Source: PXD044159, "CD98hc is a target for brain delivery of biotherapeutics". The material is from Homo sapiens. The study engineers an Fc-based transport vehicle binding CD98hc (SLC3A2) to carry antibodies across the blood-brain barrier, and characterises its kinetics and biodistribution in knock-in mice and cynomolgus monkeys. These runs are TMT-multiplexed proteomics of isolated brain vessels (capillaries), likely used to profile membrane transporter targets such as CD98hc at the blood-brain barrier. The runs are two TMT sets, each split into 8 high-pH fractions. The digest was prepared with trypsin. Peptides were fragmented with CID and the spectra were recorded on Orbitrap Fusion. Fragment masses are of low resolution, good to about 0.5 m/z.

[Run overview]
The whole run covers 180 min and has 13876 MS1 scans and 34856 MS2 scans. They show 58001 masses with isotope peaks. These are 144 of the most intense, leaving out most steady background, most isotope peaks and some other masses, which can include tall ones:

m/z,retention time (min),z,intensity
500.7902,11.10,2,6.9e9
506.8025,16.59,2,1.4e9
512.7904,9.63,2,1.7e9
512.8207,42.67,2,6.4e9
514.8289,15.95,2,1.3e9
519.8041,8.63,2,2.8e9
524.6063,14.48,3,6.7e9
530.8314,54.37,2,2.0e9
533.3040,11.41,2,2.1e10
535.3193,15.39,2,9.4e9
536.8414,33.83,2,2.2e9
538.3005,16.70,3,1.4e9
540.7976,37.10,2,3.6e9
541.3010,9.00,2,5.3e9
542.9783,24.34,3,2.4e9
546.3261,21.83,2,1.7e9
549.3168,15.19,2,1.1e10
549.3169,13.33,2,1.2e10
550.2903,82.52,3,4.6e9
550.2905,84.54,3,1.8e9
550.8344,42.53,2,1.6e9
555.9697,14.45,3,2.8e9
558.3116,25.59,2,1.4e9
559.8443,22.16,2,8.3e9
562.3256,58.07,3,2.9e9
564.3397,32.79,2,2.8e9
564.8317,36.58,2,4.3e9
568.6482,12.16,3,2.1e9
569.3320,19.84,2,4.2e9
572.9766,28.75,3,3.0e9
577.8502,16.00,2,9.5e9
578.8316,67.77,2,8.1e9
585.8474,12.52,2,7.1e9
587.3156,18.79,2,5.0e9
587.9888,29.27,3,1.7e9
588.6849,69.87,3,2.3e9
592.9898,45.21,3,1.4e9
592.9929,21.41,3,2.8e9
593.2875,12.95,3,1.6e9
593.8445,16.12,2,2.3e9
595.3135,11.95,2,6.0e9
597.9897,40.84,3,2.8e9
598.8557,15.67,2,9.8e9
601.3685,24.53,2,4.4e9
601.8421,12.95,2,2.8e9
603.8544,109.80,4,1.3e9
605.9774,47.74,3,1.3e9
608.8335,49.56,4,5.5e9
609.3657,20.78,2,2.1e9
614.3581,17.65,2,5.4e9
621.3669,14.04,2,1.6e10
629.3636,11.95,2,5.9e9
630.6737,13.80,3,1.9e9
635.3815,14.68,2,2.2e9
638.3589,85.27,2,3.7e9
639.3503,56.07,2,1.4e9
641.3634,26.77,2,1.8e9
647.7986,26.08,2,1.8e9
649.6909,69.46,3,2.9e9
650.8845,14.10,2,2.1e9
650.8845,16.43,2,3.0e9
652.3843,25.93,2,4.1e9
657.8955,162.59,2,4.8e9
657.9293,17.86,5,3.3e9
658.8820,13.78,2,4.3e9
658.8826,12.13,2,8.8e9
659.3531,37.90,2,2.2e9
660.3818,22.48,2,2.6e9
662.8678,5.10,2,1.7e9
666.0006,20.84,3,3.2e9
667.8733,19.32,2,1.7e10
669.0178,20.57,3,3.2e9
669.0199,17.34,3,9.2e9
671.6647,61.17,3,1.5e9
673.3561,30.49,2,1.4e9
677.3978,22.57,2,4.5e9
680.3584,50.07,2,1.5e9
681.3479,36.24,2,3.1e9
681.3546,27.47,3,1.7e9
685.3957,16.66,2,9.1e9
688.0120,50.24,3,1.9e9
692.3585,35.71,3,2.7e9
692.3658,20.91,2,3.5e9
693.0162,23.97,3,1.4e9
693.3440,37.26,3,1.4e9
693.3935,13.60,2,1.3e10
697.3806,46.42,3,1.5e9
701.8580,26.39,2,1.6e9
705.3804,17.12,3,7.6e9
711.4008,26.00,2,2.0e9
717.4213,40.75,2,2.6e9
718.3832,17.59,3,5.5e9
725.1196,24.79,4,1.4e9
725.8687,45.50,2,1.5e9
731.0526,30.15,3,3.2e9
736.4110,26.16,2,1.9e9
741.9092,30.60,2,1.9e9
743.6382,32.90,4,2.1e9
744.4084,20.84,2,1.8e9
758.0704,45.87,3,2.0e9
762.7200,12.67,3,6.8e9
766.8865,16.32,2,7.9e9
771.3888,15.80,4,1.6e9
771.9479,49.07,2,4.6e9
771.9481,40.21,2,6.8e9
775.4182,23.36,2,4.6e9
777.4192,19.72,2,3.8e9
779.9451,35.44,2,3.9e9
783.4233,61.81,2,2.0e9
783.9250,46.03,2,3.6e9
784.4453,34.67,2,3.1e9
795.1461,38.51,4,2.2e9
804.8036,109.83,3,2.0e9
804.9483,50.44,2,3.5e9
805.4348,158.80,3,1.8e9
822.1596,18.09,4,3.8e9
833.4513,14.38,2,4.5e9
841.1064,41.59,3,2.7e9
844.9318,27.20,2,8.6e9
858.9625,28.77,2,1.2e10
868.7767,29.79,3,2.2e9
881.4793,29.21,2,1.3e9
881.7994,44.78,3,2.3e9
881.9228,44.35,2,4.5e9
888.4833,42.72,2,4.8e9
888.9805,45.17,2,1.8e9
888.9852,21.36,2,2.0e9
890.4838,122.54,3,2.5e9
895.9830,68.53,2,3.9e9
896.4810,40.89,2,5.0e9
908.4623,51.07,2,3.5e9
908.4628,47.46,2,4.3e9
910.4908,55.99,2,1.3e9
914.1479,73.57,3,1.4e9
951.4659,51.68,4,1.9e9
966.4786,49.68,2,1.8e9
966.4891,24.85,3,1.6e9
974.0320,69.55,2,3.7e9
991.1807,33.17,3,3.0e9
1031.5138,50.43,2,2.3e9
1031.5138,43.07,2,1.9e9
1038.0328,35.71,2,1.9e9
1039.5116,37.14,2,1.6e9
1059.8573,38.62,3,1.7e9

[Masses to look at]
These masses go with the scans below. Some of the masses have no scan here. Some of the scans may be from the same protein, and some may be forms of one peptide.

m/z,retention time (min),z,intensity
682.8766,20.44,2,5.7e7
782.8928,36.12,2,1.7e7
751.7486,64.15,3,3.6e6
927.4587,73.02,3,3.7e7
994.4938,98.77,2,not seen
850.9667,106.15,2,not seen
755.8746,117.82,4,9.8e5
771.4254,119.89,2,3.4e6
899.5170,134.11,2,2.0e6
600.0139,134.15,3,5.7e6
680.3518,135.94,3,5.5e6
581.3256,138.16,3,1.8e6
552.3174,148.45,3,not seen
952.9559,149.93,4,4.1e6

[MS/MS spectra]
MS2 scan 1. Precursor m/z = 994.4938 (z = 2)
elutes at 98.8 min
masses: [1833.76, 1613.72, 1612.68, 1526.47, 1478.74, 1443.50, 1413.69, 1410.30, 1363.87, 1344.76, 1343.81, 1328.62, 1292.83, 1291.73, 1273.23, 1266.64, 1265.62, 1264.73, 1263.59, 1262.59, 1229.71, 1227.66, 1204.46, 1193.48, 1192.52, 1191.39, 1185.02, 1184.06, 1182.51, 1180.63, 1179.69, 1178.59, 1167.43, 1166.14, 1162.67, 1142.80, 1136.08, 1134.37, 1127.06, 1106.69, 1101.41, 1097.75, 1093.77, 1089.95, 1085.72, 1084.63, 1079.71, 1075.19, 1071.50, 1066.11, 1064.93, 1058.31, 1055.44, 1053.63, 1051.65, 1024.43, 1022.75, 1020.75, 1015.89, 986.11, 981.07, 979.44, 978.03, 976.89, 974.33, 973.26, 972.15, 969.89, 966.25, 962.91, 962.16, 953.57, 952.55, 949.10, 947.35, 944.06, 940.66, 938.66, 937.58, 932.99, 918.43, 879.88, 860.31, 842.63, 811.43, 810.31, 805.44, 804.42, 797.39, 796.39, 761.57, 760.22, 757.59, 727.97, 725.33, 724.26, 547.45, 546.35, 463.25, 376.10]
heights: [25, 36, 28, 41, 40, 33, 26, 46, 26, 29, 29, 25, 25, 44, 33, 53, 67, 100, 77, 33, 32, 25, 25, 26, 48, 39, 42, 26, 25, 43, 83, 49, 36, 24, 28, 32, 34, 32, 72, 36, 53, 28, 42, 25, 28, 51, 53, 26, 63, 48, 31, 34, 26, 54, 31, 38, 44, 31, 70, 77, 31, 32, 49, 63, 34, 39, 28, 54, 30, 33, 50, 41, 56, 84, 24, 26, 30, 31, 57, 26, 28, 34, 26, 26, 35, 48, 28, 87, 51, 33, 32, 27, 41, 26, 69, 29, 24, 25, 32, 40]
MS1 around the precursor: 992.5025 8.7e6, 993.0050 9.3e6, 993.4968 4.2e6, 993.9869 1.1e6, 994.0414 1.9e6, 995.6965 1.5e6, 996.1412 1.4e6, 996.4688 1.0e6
Peptide candidates:
#1 DHEEWIC(cam)TINNISK(tmt) 50%
#2 something else 50%
Protein: DCC-interacting protein 13-alpha (APPL1, Q9UKG1), if the peptide is right
Peak annotations: y1 376.10, y2 463.25, y5 804.42, y5 13C 805.44, b6 810.31, b8 1071.50, y8 1178.59, y9 1291.73, y9 13C 1292.83, b13 1612.68

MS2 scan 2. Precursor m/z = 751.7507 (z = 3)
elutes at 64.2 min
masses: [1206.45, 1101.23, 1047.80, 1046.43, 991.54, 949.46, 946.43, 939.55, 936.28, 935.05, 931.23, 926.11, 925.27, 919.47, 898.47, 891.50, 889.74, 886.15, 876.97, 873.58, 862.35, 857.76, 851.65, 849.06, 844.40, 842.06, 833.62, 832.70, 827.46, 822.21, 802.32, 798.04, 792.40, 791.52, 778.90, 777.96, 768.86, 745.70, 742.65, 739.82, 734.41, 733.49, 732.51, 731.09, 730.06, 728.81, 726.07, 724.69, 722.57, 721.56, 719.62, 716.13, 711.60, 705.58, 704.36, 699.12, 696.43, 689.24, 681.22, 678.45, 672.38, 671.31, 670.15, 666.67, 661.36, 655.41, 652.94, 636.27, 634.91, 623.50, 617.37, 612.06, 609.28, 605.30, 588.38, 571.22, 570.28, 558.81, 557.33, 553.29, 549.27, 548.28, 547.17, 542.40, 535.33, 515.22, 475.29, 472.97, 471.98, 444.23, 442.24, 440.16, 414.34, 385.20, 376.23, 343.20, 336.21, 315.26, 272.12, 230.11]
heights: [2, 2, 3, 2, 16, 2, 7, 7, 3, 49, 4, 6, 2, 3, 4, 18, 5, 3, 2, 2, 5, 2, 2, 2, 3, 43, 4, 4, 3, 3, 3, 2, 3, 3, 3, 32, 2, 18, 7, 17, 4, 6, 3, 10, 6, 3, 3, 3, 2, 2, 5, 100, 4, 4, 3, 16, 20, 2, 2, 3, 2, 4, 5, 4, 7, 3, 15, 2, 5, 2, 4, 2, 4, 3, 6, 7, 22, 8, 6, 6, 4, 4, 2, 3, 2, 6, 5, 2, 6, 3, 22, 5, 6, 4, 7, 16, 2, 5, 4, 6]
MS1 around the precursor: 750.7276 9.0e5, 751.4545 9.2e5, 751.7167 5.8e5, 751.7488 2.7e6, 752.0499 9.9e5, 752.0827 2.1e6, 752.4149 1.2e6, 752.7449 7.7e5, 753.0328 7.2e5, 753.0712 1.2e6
Peptide candidates:
#1 SALLSVQYSSTSSDRPVVK(tmt) 99%
Protein: Hepatic and glial cell adhesion molecule (HEPACAM, Q14CZ8)
Peak annotations: b3 272.12, y1 376.23, b4 385.20, y8^2+ 558.81, y10^2+ 652.94, y11^2+ 696.43, b7 or y17^3+ 699.12, prec-H2O^3+ 745.70, y12^2+ 777.96, y5 827.46, y13^2+ 842.06, b8 862.35, y14^2+ 891.50, y15^2+ 935.05, b9 949.46, y16^2+ 991.54

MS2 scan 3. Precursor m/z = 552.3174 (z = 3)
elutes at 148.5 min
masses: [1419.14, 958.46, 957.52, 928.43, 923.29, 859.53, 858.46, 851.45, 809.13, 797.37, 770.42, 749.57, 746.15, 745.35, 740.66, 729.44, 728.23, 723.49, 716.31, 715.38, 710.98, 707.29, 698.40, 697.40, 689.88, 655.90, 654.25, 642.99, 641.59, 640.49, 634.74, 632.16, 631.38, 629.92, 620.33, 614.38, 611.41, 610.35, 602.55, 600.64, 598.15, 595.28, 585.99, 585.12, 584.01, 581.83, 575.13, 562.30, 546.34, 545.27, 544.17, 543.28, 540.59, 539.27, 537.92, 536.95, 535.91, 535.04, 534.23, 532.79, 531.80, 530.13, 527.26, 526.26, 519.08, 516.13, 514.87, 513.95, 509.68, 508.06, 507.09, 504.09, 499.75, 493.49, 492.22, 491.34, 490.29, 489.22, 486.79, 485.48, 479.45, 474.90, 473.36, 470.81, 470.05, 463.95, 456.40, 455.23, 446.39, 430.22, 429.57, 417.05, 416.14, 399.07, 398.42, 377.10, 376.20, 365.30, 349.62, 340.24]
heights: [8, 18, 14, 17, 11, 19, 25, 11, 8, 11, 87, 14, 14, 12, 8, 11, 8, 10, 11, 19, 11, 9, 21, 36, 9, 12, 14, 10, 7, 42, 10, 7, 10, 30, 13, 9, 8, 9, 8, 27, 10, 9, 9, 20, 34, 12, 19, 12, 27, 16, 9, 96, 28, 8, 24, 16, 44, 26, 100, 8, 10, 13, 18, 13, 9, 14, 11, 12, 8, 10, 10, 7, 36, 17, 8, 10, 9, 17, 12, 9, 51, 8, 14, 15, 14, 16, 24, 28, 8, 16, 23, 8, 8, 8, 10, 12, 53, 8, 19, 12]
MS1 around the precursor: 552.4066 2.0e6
Peptide candidates:
#1 (tmt)-HMAEVNASPLK(tmt) 95%
Protein: Mitofusin-2 (MFN2, O95140)
Peak annotations: b4^2+ 349.62, y1 376.20, y1 13C 377.10, b5^2+ 399.07, y7^2+ 479.45, y2 489.22, b9^2+ 584.01, b10^2+ 640.49, b5 797.37, y6 858.46, y7 957.52

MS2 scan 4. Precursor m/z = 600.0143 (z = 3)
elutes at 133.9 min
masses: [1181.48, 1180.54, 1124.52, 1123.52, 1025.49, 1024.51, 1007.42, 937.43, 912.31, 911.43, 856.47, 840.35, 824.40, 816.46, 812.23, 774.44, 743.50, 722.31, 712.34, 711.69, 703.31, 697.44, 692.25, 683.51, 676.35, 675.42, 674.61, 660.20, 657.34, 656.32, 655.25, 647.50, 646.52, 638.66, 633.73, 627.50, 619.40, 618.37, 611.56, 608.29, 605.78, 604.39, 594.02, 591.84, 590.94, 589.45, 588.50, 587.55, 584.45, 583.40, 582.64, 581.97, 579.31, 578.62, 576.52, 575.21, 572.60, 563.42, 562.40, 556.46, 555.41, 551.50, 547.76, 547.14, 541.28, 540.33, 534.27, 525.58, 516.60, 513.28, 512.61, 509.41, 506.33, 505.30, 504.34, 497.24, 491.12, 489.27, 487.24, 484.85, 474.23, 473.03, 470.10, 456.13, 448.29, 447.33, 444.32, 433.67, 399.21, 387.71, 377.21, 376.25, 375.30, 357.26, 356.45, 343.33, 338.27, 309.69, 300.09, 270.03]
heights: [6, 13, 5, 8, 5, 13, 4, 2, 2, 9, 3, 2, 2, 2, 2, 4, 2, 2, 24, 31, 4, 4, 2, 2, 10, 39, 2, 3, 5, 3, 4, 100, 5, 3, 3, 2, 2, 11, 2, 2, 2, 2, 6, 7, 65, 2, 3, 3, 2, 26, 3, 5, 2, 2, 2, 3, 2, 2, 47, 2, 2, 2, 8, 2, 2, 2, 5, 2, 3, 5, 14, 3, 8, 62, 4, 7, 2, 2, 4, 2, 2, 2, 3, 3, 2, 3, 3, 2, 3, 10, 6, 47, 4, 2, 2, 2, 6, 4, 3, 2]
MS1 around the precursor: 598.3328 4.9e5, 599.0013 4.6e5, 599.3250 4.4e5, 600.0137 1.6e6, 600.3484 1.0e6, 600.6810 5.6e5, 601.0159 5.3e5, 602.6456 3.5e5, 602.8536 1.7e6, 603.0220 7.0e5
Peptide candidates:
#1 LNQNLNDVLVGLEK(tmt) 99%
Protein: Myc box-dependent-interacting protein 1 (BIN1, O00499)
Peak annotations: y3^2+ 309.69, y1 376.25, y1 13C 377.21, y5^2+ 387.71, y2-H2O 487.24, y2 505.30, y2 13C 506.33, b9^2+ 512.61, b10^2+ 562.40, b5 583.40, b5 13C 584.45, b11^2+ 590.94, y3 618.37, y3 13C 619.40, b12^2+ 647.50, y4-H2O 657.34, y4 675.42, y4 13C 676.35, b6 697.44, b13^2+ 711.69, y5 774.44, b8 911.43, b8 13C 912.31, b9 1024.51, b9 13C 1025.49, b10 1123.52, b10 13C 1124.52, b11 1180.54, b11 13C 1181.48

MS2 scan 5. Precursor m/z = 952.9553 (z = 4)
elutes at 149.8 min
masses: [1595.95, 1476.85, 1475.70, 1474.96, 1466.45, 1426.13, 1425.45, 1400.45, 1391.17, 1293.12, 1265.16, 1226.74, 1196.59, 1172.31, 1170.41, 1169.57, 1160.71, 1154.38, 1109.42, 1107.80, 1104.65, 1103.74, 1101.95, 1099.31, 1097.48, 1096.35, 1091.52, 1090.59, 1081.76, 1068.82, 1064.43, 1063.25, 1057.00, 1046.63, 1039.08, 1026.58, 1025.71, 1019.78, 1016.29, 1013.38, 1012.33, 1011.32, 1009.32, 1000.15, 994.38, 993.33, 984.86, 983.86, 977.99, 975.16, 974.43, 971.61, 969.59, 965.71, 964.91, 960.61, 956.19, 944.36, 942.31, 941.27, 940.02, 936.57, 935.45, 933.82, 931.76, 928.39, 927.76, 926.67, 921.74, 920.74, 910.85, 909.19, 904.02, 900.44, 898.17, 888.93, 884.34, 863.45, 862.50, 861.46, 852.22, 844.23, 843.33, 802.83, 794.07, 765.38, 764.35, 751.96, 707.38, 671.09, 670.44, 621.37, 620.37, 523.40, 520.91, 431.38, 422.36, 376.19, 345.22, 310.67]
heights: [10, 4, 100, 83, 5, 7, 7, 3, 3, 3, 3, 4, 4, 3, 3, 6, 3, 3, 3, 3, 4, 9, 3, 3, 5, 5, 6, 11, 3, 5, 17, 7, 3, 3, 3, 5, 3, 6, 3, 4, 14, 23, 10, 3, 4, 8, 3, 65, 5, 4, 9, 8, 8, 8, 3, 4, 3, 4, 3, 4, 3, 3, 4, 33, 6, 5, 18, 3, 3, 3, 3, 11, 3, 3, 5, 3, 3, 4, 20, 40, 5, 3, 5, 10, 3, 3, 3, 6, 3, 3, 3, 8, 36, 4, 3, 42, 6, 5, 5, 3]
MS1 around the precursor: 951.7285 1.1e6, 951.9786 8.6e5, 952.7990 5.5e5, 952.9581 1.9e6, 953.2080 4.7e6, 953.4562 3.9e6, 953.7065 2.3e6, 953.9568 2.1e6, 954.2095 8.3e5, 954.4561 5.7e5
Peptide candidates:
#1 DGSC(cam)SVEYIPYEAGTYSLNVTYGGHQVPGSPFK(tmt) 99%
Protein: Filamin-A (FLNA, P21333)
Peak annotations: y1 376.19, y6^2+ 431.38, y2 523.40, y3 620.37, y3 13C 621.37, y4 707.38, y5 764.35, y13^2+ 802.83, y6 861.46, y6 13C 862.50, b8 898.17, y15^2+ 909.19, y24^3+ 933.82, y7 960.61, y25^3+ 971.61, b9-H2O 993.33, b9-H2O 13C 994.38, y17^2+ 1009.32, b9 1011.32, b9 13C 1012.33, y18^2+ 1090.59, b20^2+ 1103.74, y20^2+ 1169.57, b12 1400.45, b27^2+ 1474.96

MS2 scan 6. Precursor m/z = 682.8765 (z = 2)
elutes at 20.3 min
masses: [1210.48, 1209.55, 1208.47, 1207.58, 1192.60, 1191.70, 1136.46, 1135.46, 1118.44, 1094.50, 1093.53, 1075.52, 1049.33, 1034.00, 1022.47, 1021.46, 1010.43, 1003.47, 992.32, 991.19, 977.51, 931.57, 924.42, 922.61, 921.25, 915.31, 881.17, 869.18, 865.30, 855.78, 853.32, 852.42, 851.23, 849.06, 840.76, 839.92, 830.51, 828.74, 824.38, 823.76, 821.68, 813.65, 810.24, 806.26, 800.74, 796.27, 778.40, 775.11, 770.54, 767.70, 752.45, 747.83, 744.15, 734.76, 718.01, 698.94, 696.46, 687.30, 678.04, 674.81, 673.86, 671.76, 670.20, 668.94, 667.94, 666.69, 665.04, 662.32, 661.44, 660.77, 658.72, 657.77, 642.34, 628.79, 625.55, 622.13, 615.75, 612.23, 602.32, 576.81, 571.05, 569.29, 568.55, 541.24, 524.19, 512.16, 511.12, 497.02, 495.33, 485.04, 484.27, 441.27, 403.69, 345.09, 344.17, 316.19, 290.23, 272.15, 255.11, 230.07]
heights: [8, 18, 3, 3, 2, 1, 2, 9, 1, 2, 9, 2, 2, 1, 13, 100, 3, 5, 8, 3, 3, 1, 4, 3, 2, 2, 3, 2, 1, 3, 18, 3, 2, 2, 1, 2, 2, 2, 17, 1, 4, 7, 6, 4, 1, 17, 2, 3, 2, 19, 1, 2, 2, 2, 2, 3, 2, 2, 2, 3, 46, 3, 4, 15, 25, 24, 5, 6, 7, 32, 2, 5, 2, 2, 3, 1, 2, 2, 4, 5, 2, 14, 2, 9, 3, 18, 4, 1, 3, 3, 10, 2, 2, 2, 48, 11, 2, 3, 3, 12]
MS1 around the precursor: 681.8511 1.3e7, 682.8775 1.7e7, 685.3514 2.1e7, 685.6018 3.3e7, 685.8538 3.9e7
Peptide candidates:
#1 (tmt)-NPAGPSAPATPR 99%
Protein: Sodium- and chloride-dependent GABA transporter 2 (SLC6A13, Q9NSD5)
Peak annotations: y2-NH3 255.11, y2 272.15, a1 316.19, b1 344.17, a3 484.27, b3-NH3 495.33, b3 512.16, y5-NH3 524.19, y5 541.24, b4 569.29, prec-H2O^2+ 673.86, y8 796.27, b7 824.38, y9 853.32, y10 924.42, y11-H2O 1003.47, y11 1021.46, y11 13C 1022.47, b10 1093.53, b10 13C 1094.50

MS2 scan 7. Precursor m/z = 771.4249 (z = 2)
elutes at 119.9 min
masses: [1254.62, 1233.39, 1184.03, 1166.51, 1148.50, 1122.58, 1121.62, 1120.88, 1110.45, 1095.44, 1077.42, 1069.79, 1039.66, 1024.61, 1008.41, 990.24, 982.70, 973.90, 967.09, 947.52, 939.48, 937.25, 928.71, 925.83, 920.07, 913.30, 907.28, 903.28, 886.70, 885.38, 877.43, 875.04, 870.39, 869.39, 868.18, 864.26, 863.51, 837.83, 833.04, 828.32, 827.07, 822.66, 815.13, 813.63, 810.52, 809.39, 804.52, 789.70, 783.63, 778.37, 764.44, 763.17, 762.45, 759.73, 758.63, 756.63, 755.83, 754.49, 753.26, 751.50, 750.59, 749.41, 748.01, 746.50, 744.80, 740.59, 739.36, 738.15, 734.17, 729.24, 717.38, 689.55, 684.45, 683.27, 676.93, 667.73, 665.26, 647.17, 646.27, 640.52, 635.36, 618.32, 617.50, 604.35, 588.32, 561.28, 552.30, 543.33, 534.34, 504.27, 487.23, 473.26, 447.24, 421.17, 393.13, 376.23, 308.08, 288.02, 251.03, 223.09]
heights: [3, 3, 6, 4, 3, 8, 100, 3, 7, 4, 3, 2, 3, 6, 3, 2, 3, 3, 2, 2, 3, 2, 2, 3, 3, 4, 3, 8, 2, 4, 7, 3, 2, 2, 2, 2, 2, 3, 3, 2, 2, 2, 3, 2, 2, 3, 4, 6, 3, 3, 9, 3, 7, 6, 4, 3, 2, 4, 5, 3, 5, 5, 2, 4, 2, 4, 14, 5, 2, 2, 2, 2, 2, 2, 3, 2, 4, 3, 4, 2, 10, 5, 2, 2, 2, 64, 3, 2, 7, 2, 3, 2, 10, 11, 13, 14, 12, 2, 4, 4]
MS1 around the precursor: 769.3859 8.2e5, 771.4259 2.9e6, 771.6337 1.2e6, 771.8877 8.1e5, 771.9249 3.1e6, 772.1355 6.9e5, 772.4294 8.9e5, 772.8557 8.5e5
Peptide candidates:
#1 SYGIPFIETSAK(tmt) 99%
Protein: GTPase NRas (NRAS, P01111) (or a close relative)
Peak annotations: a2 223.09, b2 251.03, b3 308.08, y1 376.23, a4 393.13, b4 421.17, y2 447.24, y3 534.34, y8^2+ 561.28, y4 635.36, b6 665.26, y5 764.44, b7 778.37, y6 877.43, b9 1008.41, y7 1024.61, b10-H2O 1077.42, b10 1095.44, y8 1121.62, y8 13C 1122.58, b11-H2O 1148.50, b11 1166.51

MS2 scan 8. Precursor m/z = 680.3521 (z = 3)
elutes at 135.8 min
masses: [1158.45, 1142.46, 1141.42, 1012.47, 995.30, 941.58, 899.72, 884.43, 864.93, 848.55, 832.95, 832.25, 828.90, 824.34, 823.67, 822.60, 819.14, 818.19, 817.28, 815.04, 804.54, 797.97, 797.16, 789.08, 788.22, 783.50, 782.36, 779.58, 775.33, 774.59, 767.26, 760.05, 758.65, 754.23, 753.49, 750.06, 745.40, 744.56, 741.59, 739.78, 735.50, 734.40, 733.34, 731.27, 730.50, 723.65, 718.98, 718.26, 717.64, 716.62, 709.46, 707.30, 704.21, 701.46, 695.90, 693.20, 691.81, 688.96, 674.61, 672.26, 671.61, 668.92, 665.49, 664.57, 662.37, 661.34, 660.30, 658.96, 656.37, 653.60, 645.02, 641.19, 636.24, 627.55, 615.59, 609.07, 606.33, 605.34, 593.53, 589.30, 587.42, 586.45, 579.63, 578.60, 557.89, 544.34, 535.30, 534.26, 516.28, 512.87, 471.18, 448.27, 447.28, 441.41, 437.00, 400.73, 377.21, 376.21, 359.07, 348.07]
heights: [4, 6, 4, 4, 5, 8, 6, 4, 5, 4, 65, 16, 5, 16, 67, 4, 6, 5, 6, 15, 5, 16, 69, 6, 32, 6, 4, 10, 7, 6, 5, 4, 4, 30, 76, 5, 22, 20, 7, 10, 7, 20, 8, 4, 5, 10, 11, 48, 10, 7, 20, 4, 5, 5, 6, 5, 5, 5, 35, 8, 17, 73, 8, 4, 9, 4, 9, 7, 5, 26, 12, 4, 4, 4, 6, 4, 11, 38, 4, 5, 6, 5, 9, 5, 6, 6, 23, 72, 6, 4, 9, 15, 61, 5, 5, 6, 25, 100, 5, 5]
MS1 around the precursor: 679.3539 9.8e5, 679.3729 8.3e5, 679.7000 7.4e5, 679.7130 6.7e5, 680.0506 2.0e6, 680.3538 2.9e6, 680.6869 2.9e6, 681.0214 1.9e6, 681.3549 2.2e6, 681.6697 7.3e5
Peptide candidates:
#1 QLADHLGFEFFEASAK(tmt) 99%
Protein: Ras-related protein Rab-3A (RAB3A, P20336)
Peak annotations: y1 376.21, y1 13C 377.21, y2 447.28, y2 13C 448.27, y3-H2O 516.28, y3 534.26, y3 13C 535.30, b10^2+ or y8^2+ 579.63, y4 605.34, y4 13C 606.33, b11^2+ 653.60, b6-H2O 660.30, prec-H2O^3+ 674.61, b12^2+ 718.26, y5 734.40, y5 13C 735.50, b13-H2O^2+ 744.56, b13^2+ 753.49, b14^2+ 797.16, b15^2+ 832.25, b10 1158.45

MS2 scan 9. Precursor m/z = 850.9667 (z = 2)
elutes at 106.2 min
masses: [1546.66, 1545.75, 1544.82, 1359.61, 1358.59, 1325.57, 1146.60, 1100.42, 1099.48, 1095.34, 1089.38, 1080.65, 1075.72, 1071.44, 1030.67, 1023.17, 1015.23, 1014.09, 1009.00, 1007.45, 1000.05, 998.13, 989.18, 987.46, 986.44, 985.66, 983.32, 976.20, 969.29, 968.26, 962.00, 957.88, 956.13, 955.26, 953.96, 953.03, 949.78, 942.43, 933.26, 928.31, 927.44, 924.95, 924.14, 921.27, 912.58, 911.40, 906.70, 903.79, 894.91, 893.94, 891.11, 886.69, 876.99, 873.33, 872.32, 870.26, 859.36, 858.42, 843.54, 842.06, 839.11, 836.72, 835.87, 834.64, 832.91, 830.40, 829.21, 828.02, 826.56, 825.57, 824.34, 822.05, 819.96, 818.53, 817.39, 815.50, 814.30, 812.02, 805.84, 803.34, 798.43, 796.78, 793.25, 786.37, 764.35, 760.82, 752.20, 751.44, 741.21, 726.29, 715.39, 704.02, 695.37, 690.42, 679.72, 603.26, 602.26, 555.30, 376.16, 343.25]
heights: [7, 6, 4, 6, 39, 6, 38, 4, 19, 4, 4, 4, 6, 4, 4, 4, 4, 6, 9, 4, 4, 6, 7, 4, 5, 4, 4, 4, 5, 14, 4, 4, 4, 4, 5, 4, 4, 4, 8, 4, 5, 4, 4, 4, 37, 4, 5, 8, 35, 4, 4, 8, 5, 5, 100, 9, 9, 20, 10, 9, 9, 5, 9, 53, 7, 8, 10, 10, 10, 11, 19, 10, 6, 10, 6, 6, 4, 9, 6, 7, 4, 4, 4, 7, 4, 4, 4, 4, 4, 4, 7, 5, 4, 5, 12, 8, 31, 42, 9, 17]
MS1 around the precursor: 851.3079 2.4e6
Peptide candidates:
#1 (tmt)-LPDGMDQLPEK(tmt) 99%
Protein: MORC family CW-type zinc finger protein 3 (MORC3, Q14149)
Peak annotations: b1 343.25, y1 376.16, b3 555.30, y3 602.26, y3 13C 603.26, y10^2+ 679.72, prec-H2O^2+ 842.06, y5 843.54, b6 858.42, b6 13C 859.36, b7-H2O 968.26, b7 986.44, b7 13C 987.46, b8 1099.48, b8 13C 1100.42, y8 1146.60, b10 1325.57, y10 1358.59, y10 13C 1359.61

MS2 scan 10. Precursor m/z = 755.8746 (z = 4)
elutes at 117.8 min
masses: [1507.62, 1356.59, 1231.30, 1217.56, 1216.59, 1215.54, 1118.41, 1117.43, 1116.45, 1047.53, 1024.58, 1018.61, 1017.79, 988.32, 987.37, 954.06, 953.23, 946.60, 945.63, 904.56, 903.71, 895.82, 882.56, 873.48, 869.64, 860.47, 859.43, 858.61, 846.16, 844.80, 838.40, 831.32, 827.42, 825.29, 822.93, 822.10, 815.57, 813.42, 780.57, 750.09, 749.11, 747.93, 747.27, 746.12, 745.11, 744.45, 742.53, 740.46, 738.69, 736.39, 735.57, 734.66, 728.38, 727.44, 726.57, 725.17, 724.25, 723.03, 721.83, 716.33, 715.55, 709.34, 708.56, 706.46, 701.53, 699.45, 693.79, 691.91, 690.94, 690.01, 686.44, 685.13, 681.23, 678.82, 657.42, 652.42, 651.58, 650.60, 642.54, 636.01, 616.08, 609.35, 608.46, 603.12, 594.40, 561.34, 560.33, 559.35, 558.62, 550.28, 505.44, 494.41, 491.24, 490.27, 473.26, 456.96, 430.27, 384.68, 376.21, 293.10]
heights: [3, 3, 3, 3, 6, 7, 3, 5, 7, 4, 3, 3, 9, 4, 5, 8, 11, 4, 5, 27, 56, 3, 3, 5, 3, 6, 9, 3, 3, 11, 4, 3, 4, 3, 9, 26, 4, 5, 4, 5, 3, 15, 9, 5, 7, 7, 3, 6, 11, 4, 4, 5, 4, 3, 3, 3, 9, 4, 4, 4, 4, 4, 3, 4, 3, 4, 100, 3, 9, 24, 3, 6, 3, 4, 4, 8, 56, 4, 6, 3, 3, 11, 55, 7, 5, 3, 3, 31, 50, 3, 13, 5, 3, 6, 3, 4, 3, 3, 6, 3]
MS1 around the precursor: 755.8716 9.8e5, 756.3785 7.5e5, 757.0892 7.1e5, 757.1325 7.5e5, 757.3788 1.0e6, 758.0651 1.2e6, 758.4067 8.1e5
Peptide candidates:
#1 (tmt)-LNEC(cam)LQEVYEPDWPGRDEANK(tmt) 99%
Protein: Myc box-dependent-interacting protein 1 (BIN1, O00499)
Peak annotations: y1 376.21, y2 490.27, y2 13C 491.24, y11^3+ 505.44, y3 561.34, b8^2+ 608.46, y9^2+ 651.58, b9^2+ 690.01, b4-H2O 728.38, y12^2+ 822.10, b5 859.43, y13^2+ 903.71, y14^2+ 953.23, b6 987.37, b6 13C 988.32, y15^2+ 1017.79, b7 1116.45, b7 13C 1117.43, b8 1215.54, b8 13C 1216.59, b10 1507.62

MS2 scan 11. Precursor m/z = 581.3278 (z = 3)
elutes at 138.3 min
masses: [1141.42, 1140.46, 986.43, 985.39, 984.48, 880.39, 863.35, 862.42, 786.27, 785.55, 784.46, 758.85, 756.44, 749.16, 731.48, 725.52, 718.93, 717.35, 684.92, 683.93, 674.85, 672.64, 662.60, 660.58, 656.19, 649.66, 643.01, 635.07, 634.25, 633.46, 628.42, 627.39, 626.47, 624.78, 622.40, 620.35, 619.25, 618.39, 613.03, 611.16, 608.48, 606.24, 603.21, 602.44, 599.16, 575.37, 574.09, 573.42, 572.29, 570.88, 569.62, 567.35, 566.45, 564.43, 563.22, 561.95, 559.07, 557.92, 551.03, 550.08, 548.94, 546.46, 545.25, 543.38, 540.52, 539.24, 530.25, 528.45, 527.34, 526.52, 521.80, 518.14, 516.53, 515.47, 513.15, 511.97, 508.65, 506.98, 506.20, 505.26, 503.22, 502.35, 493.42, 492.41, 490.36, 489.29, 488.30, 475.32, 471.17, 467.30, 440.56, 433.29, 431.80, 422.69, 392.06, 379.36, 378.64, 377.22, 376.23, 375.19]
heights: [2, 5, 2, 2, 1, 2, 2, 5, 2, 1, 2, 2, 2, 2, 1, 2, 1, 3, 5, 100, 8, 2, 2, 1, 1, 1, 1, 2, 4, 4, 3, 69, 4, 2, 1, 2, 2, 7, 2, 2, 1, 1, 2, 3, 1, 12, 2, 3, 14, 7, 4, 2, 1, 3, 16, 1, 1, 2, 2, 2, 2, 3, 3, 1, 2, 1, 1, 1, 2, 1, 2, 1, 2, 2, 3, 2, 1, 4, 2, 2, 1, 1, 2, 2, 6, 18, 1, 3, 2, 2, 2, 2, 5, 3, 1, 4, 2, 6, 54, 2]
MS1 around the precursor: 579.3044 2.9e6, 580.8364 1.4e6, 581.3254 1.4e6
Peptide candidates:
#1 (tmt)-SEDSTIYDLLK(tmt) 98%
Protein: Rho guanine nucleotide exchange factor 10 (ARHGEF10, O15013)
Peak annotations: b5^2+ 375.19, y1 376.23, y1 13C 377.22, y2 489.29, y2 13C 490.36, prec-H2O^3+ 575.37, y3 602.44, b9^2+ 627.39, b10-H2O^2+ 674.85, b10^2+ 683.93, y4 717.35, b6 862.42, b6 13C 863.35, b8 1140.46, b8 13C 1141.42

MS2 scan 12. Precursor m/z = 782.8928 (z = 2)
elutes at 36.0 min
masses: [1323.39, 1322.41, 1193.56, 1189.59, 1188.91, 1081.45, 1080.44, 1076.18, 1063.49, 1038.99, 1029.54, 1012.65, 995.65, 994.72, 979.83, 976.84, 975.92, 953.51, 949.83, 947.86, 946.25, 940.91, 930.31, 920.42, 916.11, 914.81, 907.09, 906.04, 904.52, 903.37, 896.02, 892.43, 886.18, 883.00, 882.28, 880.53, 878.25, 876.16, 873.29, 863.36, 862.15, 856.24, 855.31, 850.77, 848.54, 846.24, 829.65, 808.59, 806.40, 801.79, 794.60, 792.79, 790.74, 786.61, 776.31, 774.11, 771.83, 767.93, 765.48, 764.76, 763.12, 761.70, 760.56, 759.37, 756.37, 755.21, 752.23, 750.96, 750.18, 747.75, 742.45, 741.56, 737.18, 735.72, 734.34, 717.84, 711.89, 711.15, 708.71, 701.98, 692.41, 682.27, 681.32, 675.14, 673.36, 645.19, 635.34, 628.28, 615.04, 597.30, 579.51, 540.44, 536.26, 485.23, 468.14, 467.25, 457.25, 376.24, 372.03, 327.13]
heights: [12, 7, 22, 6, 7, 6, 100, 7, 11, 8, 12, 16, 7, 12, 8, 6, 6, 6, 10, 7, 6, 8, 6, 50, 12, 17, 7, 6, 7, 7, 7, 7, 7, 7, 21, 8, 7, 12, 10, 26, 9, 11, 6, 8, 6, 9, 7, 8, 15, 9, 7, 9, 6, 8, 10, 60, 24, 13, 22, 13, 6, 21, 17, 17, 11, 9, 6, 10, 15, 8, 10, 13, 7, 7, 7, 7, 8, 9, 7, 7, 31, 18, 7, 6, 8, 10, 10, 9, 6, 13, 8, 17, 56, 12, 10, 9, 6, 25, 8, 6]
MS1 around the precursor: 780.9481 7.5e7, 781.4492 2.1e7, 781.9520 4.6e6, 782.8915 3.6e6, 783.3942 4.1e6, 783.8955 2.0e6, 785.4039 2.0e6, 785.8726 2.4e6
Peptide candidates:
#1 SNGLIC(cam)GGNGVC(cam)K(tmt) 99%
Protein: Integrin beta-1 (ITGB1, P05556)
Peak annotations: b4 372.03, y1 376.24, a5 457.25, b5-H2O 467.25, b5-NH3 468.14, b5 485.23, y2 536.26, y9^2+ 597.30, b6-NH3 628.28, y3 635.34, b6 645.19, y11^2+ 682.27, y4 692.41, b8 759.37, prec-H2O^2+ 774.11, y5 806.40, b9-H2O 855.31, b9-NH3 856.24, y6 863.36, b9 873.29, y7-NH3 903.37, y7 920.42, b10 930.31, b11 1029.54, y8-NH3 1063.49, y8 1080.44, y8 13C 1081.45, b12 1189.59, y9 1193.56

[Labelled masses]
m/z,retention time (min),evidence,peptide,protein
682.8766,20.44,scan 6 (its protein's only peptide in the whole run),(tmt)-NPAGPSAPATPR,SLC6A13 (rests on one peptide)
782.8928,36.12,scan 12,SNGLIC(cam)GGNGVC(cam)K(tmt),ITGB1
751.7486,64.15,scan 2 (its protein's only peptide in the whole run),SALLSVQYSSTSSDRPVVK(tmt),HEPACAM (rests on one peptide)
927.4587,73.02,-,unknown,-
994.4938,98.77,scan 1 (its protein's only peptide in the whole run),DHEEWIC(cam)TINNISK(tmt) (only a guess),"APPL1, if the peptide is right (rests on one peptide)"
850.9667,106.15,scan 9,(tmt)-LPDGMDQLPEK(tmt),MORC3
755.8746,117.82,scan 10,(tmt)-LNEC(cam)LQEVYEPDWPGRDEANK(tmt),BIN1
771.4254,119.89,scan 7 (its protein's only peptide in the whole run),SYGIPFIETSAK(tmt),NRAS (or a close relative) (rests on one peptide)
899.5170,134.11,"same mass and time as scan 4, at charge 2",LNQNLNDVLVGLEK(tmt),BIN1
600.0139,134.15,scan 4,LNQNLNDVLVGLEK(tmt),BIN1
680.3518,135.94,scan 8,QLADHLGFEFFEASAK(tmt),RAB3A
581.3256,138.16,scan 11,(tmt)-SEDSTIYDLLK(tmt),ARHGEF10
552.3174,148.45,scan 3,(tmt)-HMAEVNASPLK(tmt),MFN2
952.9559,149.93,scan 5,DGSC(cam)SVEYIPYEAGTYSLNVTYGGHQVPGSPFK(tmt),FLNA

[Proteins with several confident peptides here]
- Scans 4 and 10: 2 peptides of Myc box-dependent-interacting protein 1 (BIN1, O00499). These scans cover residues 82-102 and 259-272 of its 593 residues.